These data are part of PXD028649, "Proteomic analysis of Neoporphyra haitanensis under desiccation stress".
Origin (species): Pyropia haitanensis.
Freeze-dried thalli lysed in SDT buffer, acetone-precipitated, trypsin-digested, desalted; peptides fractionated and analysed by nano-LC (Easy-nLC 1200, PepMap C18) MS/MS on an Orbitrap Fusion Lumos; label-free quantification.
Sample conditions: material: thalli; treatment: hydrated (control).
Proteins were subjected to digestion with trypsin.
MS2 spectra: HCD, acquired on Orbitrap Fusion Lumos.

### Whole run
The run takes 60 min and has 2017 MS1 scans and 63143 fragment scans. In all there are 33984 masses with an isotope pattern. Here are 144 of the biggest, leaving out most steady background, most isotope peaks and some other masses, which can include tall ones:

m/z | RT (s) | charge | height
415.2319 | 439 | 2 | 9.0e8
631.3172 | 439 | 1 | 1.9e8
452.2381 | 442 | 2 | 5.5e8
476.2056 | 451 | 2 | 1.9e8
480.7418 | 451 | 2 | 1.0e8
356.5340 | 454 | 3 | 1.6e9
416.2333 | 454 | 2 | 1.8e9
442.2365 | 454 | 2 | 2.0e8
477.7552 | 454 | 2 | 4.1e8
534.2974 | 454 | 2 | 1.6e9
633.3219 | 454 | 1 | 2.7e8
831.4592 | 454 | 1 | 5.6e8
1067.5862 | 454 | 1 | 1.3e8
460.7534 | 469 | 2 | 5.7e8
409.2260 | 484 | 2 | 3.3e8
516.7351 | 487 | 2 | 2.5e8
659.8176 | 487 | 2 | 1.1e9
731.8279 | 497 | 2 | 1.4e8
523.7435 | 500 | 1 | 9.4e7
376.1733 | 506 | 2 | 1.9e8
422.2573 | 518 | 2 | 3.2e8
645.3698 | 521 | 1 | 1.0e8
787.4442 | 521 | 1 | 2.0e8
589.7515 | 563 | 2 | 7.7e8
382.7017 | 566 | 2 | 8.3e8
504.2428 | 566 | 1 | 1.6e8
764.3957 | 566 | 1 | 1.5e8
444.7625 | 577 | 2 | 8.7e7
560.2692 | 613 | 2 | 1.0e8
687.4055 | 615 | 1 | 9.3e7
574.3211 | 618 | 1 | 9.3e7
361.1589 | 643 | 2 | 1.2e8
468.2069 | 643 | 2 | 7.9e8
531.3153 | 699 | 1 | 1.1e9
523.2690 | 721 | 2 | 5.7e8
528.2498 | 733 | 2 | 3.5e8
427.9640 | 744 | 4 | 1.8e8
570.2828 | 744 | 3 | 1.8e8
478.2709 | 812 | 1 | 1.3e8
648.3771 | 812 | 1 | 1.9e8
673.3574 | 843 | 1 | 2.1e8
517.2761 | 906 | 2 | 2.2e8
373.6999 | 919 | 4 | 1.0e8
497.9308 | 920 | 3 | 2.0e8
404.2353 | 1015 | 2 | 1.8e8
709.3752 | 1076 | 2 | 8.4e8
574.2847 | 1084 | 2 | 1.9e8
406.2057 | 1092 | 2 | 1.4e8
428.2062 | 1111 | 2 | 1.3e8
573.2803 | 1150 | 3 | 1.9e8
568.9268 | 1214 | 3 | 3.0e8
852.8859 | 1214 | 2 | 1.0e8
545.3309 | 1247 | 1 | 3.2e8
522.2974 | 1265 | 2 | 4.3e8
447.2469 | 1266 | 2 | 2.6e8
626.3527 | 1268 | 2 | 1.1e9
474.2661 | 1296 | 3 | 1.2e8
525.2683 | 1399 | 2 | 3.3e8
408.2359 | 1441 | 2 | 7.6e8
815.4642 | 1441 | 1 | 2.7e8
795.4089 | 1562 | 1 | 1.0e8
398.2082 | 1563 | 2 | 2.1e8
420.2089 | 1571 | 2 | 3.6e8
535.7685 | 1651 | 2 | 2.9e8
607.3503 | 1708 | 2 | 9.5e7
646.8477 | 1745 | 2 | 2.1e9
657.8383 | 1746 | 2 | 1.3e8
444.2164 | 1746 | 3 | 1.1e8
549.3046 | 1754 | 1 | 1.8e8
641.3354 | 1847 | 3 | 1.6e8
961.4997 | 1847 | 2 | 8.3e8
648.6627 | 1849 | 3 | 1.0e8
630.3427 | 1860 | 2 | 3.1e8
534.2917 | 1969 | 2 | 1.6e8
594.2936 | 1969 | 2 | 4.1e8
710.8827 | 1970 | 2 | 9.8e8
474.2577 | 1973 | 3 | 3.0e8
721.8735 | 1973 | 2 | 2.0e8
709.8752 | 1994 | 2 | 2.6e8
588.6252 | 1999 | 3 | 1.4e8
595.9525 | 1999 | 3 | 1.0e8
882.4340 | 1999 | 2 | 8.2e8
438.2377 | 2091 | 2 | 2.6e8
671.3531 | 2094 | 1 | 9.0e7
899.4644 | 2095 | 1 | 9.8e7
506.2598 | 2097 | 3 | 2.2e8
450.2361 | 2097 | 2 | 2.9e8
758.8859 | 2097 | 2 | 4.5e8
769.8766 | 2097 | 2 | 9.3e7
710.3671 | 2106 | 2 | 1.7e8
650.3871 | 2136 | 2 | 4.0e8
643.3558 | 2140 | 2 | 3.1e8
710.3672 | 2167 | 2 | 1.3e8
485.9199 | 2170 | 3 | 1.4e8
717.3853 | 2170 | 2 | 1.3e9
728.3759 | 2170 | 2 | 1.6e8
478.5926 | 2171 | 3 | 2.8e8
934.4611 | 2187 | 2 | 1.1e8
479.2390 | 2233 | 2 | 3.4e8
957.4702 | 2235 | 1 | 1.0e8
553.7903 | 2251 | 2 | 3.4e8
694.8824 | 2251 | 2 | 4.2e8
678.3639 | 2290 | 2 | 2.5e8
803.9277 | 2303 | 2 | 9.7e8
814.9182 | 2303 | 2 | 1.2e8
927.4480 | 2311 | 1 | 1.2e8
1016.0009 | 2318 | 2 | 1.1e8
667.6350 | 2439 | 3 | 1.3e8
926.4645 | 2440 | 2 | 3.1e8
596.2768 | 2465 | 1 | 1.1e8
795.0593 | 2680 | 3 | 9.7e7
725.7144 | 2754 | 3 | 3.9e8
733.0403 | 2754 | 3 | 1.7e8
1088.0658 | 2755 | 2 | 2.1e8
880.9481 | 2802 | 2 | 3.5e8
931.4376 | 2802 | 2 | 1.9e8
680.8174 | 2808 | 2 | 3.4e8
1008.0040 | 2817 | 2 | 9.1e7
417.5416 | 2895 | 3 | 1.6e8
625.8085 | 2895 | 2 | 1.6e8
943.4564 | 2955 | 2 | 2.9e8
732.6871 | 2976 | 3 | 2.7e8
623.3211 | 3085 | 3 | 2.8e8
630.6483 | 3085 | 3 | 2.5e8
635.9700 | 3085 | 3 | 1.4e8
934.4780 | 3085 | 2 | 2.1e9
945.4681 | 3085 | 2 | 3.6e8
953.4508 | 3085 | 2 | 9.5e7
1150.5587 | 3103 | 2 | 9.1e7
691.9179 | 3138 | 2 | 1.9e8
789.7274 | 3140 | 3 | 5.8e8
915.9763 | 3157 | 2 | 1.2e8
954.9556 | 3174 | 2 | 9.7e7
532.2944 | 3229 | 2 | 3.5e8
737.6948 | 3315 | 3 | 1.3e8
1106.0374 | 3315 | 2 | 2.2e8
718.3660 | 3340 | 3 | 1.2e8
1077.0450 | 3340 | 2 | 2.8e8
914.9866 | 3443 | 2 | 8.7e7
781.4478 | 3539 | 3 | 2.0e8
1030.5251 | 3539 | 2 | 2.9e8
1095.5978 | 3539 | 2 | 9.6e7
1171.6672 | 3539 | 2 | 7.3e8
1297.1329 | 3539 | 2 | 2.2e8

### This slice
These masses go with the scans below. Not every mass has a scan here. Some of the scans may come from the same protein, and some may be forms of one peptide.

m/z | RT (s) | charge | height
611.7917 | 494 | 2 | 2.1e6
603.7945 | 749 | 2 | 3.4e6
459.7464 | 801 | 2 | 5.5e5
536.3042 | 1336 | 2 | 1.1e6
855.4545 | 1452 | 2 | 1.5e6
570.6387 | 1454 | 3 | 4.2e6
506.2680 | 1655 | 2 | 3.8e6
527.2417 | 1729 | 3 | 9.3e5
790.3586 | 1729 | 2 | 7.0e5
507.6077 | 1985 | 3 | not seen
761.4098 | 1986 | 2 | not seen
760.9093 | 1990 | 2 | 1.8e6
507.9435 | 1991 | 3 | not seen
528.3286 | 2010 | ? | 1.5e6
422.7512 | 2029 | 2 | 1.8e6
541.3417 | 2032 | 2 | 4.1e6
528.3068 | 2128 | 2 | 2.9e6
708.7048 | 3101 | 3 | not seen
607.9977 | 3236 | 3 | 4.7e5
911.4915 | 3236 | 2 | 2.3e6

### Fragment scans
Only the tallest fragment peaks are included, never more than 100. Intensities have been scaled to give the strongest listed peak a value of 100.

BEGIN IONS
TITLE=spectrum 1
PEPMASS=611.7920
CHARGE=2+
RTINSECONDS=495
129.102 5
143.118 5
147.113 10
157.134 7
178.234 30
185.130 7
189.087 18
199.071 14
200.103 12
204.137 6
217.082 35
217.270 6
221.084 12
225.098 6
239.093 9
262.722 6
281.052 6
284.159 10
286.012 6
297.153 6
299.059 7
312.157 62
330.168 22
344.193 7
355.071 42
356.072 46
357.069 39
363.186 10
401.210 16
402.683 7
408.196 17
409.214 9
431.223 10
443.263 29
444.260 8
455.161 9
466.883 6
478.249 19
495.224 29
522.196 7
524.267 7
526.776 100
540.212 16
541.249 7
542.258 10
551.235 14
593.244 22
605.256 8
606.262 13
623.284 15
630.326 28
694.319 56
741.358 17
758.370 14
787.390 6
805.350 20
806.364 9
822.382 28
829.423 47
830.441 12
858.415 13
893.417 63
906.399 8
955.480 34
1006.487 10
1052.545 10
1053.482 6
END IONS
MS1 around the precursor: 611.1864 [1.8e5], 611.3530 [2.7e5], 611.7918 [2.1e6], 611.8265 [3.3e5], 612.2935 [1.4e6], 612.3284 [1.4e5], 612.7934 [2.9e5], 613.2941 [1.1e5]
Proposed peptides:
1) DTIAQAQSGM[+15.9949]GK [firm, 99%]
Ions assigned:
129.102	y1-H2O
147.113	y1
189.087	a2
199.071	b2-H2O
204.137	y2
217.082	b2
312.157	b3-H2O
330.168	b3
344.193	y4-CH4SO
401.210	b4
402.683	y8-H2O++
408.196	y4
431.223	y5-CH4SO
495.224	y5
606.262	y6-NH3
623.284	y6
630.326	y7-CH4SO
694.319	y7
805.350	y8-NH3
822.382	y8
829.423	y9-CH4SO
893.417	y9
1006.487	y10

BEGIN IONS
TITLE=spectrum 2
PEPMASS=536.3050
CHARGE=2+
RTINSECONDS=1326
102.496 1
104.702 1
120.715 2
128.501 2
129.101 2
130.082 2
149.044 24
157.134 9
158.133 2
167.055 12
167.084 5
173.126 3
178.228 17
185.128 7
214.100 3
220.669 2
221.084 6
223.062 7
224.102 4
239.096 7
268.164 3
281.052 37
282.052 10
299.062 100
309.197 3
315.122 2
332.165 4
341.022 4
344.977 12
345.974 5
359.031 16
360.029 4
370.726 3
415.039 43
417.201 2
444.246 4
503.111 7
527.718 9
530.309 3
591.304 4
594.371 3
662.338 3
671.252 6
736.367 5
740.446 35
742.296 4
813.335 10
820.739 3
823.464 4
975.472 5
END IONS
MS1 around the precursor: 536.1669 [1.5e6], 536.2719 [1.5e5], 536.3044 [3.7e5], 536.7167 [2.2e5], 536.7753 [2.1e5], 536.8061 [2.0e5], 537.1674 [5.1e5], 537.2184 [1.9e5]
Proposed peptides:
1) AIM[+15.9949]PLIQNR [good, 85%]
2) anything else [speculative, 15%]
Ions assigned:
157.134	a2
185.128	b2
332.165	b3
370.726	y6++
444.246	y7++
530.309	y4
740.446	y6

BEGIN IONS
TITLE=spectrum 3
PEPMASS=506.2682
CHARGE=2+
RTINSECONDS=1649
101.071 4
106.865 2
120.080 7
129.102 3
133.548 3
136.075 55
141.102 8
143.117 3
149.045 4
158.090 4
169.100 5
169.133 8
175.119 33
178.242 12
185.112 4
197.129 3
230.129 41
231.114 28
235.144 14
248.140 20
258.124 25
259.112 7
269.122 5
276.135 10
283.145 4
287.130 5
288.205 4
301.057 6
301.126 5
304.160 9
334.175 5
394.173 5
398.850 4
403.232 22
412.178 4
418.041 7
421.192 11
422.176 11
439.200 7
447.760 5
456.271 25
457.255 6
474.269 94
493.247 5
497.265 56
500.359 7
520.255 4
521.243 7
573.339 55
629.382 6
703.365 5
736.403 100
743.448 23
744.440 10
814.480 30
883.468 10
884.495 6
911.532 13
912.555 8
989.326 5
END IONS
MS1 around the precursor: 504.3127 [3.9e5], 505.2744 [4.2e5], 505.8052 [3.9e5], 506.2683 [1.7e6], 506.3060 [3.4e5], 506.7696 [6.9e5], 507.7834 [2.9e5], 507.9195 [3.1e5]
Proposed peptides:
1) QFYVAVER [firm, 99%]
Ions assigned:
101.071	a1
120.080	F immonium
136.075	Y immonium
158.090	y1-NH3
175.119	y1
248.140	a2
258.124	b2-H2O
259.112	b2-NH3
276.135	b2
304.160	y2
334.175	internal-YVA
403.232	y3
421.192	b3-H2O
422.176	b3-NH3
439.200	b3
474.269	y4
497.265	parent-H2O++
520.255	b4-H2O
521.243	b4-NH3
573.339	y5
736.403	y6
883.468	y7

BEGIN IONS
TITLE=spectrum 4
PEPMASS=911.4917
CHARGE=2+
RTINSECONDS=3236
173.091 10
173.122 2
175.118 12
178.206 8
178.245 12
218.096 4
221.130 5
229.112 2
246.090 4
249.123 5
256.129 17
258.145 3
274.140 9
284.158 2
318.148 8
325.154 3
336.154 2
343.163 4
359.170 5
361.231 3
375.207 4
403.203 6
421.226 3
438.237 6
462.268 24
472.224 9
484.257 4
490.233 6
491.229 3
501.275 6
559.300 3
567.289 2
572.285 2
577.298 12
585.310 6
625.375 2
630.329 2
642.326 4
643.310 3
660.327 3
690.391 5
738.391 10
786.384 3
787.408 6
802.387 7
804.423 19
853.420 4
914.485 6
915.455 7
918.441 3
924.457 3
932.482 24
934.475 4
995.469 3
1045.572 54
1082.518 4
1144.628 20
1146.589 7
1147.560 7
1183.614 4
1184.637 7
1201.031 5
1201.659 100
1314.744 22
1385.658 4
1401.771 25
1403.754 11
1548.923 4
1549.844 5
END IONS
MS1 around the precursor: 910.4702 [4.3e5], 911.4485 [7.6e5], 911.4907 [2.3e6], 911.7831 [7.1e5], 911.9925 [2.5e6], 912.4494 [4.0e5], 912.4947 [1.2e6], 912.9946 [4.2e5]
Proposed peptides:
1) TATFSIGVLQNIDTSVR [firm, 99%]
Ions assigned:
173.091	b2
175.118	y1
221.130	internal-TF-CO
249.123	internal-TF
256.129	b3-H2O
258.145	internal-SIG
274.140	b3
318.148	internal-TFS-H2O
336.154	internal-TFS
343.163	internal-NID
403.203	b4-H2O
462.268	y4
490.233	b5-H2O
577.298	y5
660.327	b7-H2O
690.391	y6
787.408	y7-NH3
804.423	y7
914.485	y8-H2O
915.455	y8-NH3
932.482	y8
1045.572	y9
1144.628	y10
1184.637	y11-NH3
1201.659	y11
1314.744	y12
1401.771	y13

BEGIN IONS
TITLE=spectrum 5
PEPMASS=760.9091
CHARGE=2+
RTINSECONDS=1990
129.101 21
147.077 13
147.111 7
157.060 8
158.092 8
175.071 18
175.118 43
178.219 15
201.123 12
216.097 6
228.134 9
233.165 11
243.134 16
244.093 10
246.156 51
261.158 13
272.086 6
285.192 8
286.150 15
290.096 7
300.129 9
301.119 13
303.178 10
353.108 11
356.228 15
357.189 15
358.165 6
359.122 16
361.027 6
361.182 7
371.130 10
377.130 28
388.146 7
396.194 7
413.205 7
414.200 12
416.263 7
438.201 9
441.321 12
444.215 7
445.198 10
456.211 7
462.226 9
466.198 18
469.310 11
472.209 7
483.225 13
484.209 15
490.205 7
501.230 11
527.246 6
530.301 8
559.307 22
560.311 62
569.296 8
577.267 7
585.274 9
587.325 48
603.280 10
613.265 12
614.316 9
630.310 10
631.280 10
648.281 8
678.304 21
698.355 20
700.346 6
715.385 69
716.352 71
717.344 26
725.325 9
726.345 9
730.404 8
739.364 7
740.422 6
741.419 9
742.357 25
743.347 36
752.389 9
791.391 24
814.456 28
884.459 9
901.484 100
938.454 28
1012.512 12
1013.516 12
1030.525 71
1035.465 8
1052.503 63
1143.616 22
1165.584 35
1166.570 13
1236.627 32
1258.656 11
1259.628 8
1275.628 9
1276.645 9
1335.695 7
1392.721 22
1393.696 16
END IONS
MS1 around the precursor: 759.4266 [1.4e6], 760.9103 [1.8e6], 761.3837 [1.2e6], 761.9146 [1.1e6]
Proposed peptides:
1) KGVAINFITSEDAR [firm, 99%]
Ions assigned:
158.092	y1-NH3
175.118	y1
228.134	internal-GVA
246.156	y2
285.192	b3
356.228	b4
361.182	y3
396.194	y7++
441.321	a5
469.310	b5
472.209	y4-H2O
577.267	y5
678.304	y6
752.389	parent-NH3++
791.391	y7
938.454	y8
1035.465	y9-NH3
1052.503	y9
1143.616	b11-NH3
1165.584	y10
1236.627	y11
1335.695	y12
1392.721	y13

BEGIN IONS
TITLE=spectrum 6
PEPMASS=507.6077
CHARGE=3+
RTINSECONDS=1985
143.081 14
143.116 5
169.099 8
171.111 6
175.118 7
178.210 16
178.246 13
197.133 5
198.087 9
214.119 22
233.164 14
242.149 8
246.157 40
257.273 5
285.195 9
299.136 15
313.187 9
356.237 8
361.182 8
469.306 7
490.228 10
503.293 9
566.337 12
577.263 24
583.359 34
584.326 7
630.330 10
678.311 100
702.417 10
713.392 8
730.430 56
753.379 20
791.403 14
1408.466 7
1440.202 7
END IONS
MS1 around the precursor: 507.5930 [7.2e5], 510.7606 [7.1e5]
The same neutral mass as scan 5, at another charge and at about the same time. Shared peaks include scan 5's b3, b5, y1, y2, y3, y5, y6 and y7.
Proposed peptides:
1) KGVAINFITSEDAR [firm, 99%]
Ions assigned:
169.099	b2-NH3
175.118	y1
246.157	y2
285.195	b3
361.182	y3
469.306	b5
490.228	y4
566.337	b6-NH3
577.263	y5
583.359	b6
678.311	y6
713.392	b7-NH3
730.430	b7
791.403	y7

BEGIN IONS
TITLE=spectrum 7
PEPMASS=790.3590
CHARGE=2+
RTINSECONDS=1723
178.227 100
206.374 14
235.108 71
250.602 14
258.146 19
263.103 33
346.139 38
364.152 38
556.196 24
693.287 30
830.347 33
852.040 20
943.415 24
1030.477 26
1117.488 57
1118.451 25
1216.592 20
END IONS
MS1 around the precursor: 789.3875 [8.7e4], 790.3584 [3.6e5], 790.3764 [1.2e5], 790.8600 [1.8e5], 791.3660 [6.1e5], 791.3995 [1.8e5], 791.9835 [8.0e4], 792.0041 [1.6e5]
Proposed peptides:
1) DFTVSSLHGDMDQK [firm, 99%]
Ions assigned:
235.108	a2
258.146	y2-NH3
263.103	b2
346.139	b3-H2O
364.152	b3
693.287	y6
830.347	y7
943.415	y8
1030.477	y9
1117.488	y10

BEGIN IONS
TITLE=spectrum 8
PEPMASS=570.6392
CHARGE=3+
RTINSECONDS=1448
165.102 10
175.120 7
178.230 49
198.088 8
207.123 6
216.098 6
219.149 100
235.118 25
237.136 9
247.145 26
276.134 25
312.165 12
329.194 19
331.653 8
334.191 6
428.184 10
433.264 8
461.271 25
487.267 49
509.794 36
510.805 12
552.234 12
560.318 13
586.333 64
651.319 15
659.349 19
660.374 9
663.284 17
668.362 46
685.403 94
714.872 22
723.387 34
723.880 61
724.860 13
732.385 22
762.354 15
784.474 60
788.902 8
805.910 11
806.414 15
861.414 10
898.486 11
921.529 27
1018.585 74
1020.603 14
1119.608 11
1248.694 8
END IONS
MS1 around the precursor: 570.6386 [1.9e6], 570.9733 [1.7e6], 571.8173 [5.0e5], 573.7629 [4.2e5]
Proposed peptides:
1) VFQSETPHVVVGTPGR [firm, 99%]
Ions assigned:
165.102	y3++
175.120	y1
198.088	internal-QS-H2O
207.123	internal-PH-CO
216.098	internal-QS
219.149	a2
235.118	internal-PH
237.136	internal-HV
247.145	b2
276.134	internal-FQ
312.165	y3-NH3
329.194	y3
334.191	internal-PHV
461.271	y9++
487.267	y5
509.794	y10++
560.318	y11++
586.333	y6
659.349	y13-H2O++
668.362	y13++
685.403	y7
723.387	y14-H2O++
723.880	y14-NH3++
732.385	y14++
784.474	y8
805.910	y15++
806.414	y15++ iso1
921.529	y9
1018.585	y10
1248.694	y12

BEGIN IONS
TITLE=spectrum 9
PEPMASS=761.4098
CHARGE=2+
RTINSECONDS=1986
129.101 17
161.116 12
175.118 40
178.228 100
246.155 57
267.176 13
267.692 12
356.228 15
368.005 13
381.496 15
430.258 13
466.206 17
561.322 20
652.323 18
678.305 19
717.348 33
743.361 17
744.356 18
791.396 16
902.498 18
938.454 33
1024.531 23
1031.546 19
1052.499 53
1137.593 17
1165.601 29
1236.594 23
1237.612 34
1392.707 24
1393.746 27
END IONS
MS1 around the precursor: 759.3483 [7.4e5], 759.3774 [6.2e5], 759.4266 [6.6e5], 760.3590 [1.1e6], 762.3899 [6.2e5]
Proposed peptides:
1) KGVAINFITSEDAR with an M+1 precursor [firm, 99%]
Ions assigned:
175.118	y1
246.155	y2
356.228	b4
678.305	y6
938.454	y8
1052.499	y9
1392.707	y13

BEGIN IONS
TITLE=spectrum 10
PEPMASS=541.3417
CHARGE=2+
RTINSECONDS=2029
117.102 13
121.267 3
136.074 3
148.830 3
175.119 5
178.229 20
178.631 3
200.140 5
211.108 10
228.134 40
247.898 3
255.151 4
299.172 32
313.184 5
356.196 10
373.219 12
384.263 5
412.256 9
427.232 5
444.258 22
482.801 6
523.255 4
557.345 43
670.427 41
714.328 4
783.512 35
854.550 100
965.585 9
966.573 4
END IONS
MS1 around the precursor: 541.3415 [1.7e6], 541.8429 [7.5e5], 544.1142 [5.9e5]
Proposed peptides:
1) VQALILAPTR [firm, 99%]
Ions assigned:
175.119	y1
200.140	a2
211.108	b2-NH3
228.134	b2
299.172	b3
356.196	y3-NH3
373.219	y3
384.263	a4
412.256	b4
427.232	y4-NH3
444.258	y4
482.801	y9-H2O++
557.345	y5
670.427	y6
783.512	y7
854.550	y8
965.585	y9-NH3

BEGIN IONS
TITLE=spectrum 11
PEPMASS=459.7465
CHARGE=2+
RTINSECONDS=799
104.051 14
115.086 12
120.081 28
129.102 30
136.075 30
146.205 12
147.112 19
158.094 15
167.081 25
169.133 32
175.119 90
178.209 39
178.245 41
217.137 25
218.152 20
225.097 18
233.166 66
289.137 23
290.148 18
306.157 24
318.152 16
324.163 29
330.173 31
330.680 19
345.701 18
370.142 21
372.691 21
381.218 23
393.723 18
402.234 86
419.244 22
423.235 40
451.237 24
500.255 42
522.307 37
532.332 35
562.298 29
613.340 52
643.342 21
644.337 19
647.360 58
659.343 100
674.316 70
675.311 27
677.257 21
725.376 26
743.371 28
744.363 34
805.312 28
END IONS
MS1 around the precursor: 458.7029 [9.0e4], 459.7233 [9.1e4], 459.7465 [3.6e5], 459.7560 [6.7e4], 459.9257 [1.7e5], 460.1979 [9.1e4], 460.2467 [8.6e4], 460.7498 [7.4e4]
Proposed peptides:
1) DRDIIMR [firm, 99%]
Ions assigned:
104.051	M immonium
158.094	y1-NH3
175.119	y1
289.137	y2-NH3
306.157	y2
370.142	b3-NH3
372.691	b6++
393.723	y6-NH3++
402.234	y6++
419.244	y3
451.237	parent-NH3++
500.255	b4
532.332	y4
613.340	b5
647.360	y5
744.363	b6

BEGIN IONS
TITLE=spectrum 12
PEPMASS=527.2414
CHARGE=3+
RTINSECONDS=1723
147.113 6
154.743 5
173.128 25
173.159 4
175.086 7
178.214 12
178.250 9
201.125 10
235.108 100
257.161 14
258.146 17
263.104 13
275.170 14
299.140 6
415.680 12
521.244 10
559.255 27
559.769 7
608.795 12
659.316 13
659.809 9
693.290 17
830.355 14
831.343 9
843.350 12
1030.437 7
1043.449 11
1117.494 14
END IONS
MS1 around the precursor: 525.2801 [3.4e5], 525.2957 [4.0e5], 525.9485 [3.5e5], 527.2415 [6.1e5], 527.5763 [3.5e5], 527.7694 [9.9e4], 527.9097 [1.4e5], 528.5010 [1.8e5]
Same neutral mass as scan 7, in a different charge state and at about the same time. Shared peaks include that scan's b2, y6, y7 and y10.
Proposed peptides:
1) DFTVSSLHGDMDQK [firm, 99%]
Ions assigned:
147.113	y1
173.128	internal-TV-CO
201.125	internal-TV
235.108	a2
257.161	y2-H2O
258.146	y2-NH3
263.104	b2
275.170	y2
415.680	y7++
521.244	y4
559.255	y10++
608.795	y11++
659.316	y12++
693.290	y6
830.355	y7
1117.494	y10

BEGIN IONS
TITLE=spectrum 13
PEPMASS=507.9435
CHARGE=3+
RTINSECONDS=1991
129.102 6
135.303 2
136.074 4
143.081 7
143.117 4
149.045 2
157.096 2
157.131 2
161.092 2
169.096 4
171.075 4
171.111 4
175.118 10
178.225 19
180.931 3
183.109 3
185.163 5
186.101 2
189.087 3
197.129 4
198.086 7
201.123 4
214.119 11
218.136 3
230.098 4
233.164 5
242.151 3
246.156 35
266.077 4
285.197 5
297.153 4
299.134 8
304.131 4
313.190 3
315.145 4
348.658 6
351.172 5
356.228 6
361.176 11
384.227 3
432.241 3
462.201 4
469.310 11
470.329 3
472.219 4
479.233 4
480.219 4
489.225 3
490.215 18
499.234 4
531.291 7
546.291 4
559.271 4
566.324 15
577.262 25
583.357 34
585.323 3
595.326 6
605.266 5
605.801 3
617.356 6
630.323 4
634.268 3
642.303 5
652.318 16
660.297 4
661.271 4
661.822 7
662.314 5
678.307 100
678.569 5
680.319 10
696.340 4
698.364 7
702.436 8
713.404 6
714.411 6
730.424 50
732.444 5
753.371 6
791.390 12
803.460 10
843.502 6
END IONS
Proposed peptides:
1) KGVAINFITSEDAR with an M+1 precursor [firm, 99%]
Ions assigned:
129.102	internal-GV-CO
143.117	internal-VA-CO
157.096	internal-GV
161.092	internal-TS-CO
169.096	b2-NH3
171.075	internal-TS-H2O
171.111	internal-VA
175.118	y1
189.087	internal-TS
246.156	y2
285.197	b3
356.228	b4
361.176	y3
469.310	b5
472.219	y4-H2O
566.324	b6-NH3
577.262	y5
583.357	b6
660.297	y6-H2O
661.271	y6-NH3
678.307	y6
713.404	b7-NH3
714.411	b7-NH3 iso1
730.424	b7
791.390	y7
843.502	b8

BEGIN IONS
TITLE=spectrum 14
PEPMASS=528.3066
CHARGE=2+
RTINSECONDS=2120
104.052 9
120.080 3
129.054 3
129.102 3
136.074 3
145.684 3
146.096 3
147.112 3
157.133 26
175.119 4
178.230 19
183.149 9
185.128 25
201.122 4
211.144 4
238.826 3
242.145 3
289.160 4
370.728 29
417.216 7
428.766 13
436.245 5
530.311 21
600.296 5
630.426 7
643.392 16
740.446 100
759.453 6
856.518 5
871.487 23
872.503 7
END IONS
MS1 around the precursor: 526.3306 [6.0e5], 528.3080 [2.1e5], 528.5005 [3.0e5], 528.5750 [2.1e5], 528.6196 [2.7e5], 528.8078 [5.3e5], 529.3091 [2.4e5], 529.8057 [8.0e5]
Relative to scan 2, this peptide measures about 16.00 Da lighter. Shared peaks include that scan's b2, y4, y6 and y6++. Shifted by that mass, divided by the ion's charge: that scan's y7++ to 436.245.
Proposed peptides:
1) AIMPLIQNR [firm, 99%]
Ions assigned:
104.052	M immonium
157.133	a2
175.119	y1
183.149	internal-PL-CO
185.128	b2
211.144	internal-PL
289.160	y2
370.728	y6++
417.216	y3
436.245	y7++
530.311	y4
643.392	y5
740.446	y6
871.487	y7

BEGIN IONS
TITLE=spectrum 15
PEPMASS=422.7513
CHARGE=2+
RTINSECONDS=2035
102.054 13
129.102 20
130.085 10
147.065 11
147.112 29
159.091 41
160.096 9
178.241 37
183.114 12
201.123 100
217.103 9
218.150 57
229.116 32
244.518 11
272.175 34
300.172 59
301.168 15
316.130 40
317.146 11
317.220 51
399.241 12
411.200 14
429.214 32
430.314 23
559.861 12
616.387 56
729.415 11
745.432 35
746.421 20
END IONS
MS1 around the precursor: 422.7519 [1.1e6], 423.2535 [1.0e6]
Proposed peptides:
1) VEWLVAK [good, 85%]
2) anything else [speculative, 15%]
Ions assigned:
102.054	E immonium
129.102	y1-H2O
130.085	y1-NH3
147.112	y1
159.091	W immonium
201.123	a2
218.150	y2
229.116	b2
272.175	internal-WL-CO
300.172	internal-WL
316.130	internal-EW
317.220	y3
399.241	internal-WLV
429.214	internal-EWL
616.387	y5
745.432	y6

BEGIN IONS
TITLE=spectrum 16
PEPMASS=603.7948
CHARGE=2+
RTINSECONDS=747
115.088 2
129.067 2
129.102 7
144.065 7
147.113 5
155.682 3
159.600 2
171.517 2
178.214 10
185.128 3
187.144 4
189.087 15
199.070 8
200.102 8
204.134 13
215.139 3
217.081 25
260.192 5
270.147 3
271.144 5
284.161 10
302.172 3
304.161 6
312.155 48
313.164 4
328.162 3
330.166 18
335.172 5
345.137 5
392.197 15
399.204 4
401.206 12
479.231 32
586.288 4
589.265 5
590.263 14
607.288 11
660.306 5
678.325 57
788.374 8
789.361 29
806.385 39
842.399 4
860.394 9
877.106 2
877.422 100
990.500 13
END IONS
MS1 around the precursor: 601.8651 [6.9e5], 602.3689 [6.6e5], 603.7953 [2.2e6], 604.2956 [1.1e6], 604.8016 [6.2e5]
Against scan 1, the neutral mass is about 15.99 Da lighter. Recurring here: that scan's b2, b3, b4, y1 and y2. Shifted by that mass: scan 1's y4 to 392.197, y5 to 479.231, y6 to 607.288, y7 to 678.325, y8 to 806.385.
Proposed peptides:
1) DTIAQAQSGMGK [firm, 99%]
Ions assigned:
129.102	y1-H2O
147.113	y1
185.128	internal-IA
187.144	internal-TI-CO
189.087	a2
199.070	b2-H2O
200.102	internal-AQ
204.134	y2
215.139	internal-TI
217.081	b2
302.172	a3
312.155	b3-H2O
328.162	internal-QAQ
330.166	b3
335.172	y3
392.197	y4
401.206	b4
479.231	y5
590.263	y6-NH3
607.288	y6
660.306	y7-H2O
678.325	y7
788.374	y8-H2O
789.361	y8-NH3
806.385	y8
860.394	y9-NH3
877.422	y9
990.500	y10

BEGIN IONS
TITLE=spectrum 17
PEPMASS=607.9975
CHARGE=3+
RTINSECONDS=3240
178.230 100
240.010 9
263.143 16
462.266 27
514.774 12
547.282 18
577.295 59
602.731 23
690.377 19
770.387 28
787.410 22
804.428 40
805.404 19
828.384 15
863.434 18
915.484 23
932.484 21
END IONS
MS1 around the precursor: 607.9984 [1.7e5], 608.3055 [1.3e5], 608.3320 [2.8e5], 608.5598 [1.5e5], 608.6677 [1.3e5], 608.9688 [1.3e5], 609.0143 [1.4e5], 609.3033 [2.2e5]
Same neutral mass as scan 4, at another charge and at about the same time. The peaks in common include scan 4's y4, y5, y6, y7 and y8.
Proposed peptides:
1) TATFSIGVLQNIDTSVR [good, 90%]
Ions assigned:
462.266	y4
514.774	y9-NH3++
577.295	y5
690.377	y6
804.428	y7
932.484	y8

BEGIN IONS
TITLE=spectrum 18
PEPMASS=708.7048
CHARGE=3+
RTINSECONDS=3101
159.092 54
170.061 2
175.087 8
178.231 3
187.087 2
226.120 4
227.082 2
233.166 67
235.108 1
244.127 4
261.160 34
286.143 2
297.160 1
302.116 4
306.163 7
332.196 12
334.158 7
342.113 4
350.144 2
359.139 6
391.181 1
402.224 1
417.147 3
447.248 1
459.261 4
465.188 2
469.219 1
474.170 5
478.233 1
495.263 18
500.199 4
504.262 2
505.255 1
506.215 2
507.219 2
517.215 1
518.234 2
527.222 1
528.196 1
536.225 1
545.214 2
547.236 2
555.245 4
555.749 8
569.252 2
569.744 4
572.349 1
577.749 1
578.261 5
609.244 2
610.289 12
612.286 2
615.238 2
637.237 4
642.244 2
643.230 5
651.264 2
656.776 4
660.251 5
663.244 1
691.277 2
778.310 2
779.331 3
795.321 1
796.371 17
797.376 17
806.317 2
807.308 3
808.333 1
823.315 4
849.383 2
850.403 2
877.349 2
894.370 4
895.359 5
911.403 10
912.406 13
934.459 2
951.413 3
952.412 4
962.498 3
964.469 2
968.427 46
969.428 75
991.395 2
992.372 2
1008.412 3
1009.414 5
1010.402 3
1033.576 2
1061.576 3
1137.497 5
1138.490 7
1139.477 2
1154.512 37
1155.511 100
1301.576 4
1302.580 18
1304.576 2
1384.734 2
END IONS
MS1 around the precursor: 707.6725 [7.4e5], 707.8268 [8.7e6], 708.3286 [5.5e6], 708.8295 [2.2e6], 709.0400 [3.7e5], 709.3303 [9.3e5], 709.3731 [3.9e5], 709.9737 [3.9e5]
Proposed peptides: unassigned

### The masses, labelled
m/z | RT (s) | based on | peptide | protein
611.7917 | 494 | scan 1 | DTIAQAQSGM[+15.9949]GK | Uncharacterized protein (A0ACC3C2I9)
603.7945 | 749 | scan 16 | DTIAQAQSGMGK | Uncharacterized protein (A0ACC3C2I9)
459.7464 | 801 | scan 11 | DRDIIMR | Uncharacterized protein (A0ACC3C2I9)
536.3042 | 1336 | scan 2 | AIM[+15.9949]PLIQNR | Uncharacterized protein (A0ACC3C2I9)
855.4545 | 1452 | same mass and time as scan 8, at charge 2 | VFQSETPHVVVGTPGR | Uncharacterized protein (A0ACC3C2I9)
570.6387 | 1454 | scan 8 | VFQSETPHVVVGTPGR | Uncharacterized protein (A0ACC3C2I9)
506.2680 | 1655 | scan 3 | QFYVAVER | Uncharacterized protein (A0ACC3C2I9)
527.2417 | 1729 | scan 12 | DFTVSSLHGDMDQK | Uncharacterized protein (A0ACC3C2I9)
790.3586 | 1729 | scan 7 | DFTVSSLHGDMDQK | Uncharacterized protein (A0ACC3C2I9)
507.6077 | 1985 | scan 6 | KGVAINFITSEDAR | Uncharacterized protein (A0ACC3C2I9)
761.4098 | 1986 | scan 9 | KGVAINFITSEDAR with an M+1 precursor | Uncharacterized protein (A0ACC3C2I9)
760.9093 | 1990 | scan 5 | KGVAINFITSEDAR | Uncharacterized protein (A0ACC3C2I9)
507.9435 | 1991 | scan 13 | KGVAINFITSEDAR with an M+1 precursor | Uncharacterized protein (A0ACC3C2I9)
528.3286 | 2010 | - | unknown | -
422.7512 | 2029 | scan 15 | VEWLVAK | Uncharacterized protein (A0ACC3C2I9)
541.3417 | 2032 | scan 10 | VQALILAPTR | Uncharacterized protein (A0ACC3C2I9)
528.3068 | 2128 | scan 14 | AIMPLIQNR | Uncharacterized protein (A0ACC3C2I9)
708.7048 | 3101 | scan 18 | unknown | -
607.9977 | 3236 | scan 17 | TATFSIGVLQNIDTSVR | Uncharacterized protein (A0ACC3C2I9)
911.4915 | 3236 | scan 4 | TATFSIGVLQNIDTSVR | Uncharacterized protein (A0ACC3C2I9)

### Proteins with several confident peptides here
- Scans 1, 2, 3, 4, 5, 6, 7, 8, 9, 10, 11, 12, 13, 14, 15, 16 and 17: 10 peptides of Uncharacterized protein (I4F81_006750, A0ACC3C2I9, Pyropia yezoensis). These scans cover residues 81-118, 120-129, 165-180, 267-274, 304-310, 315-335 and 388-401 of its 425 residues.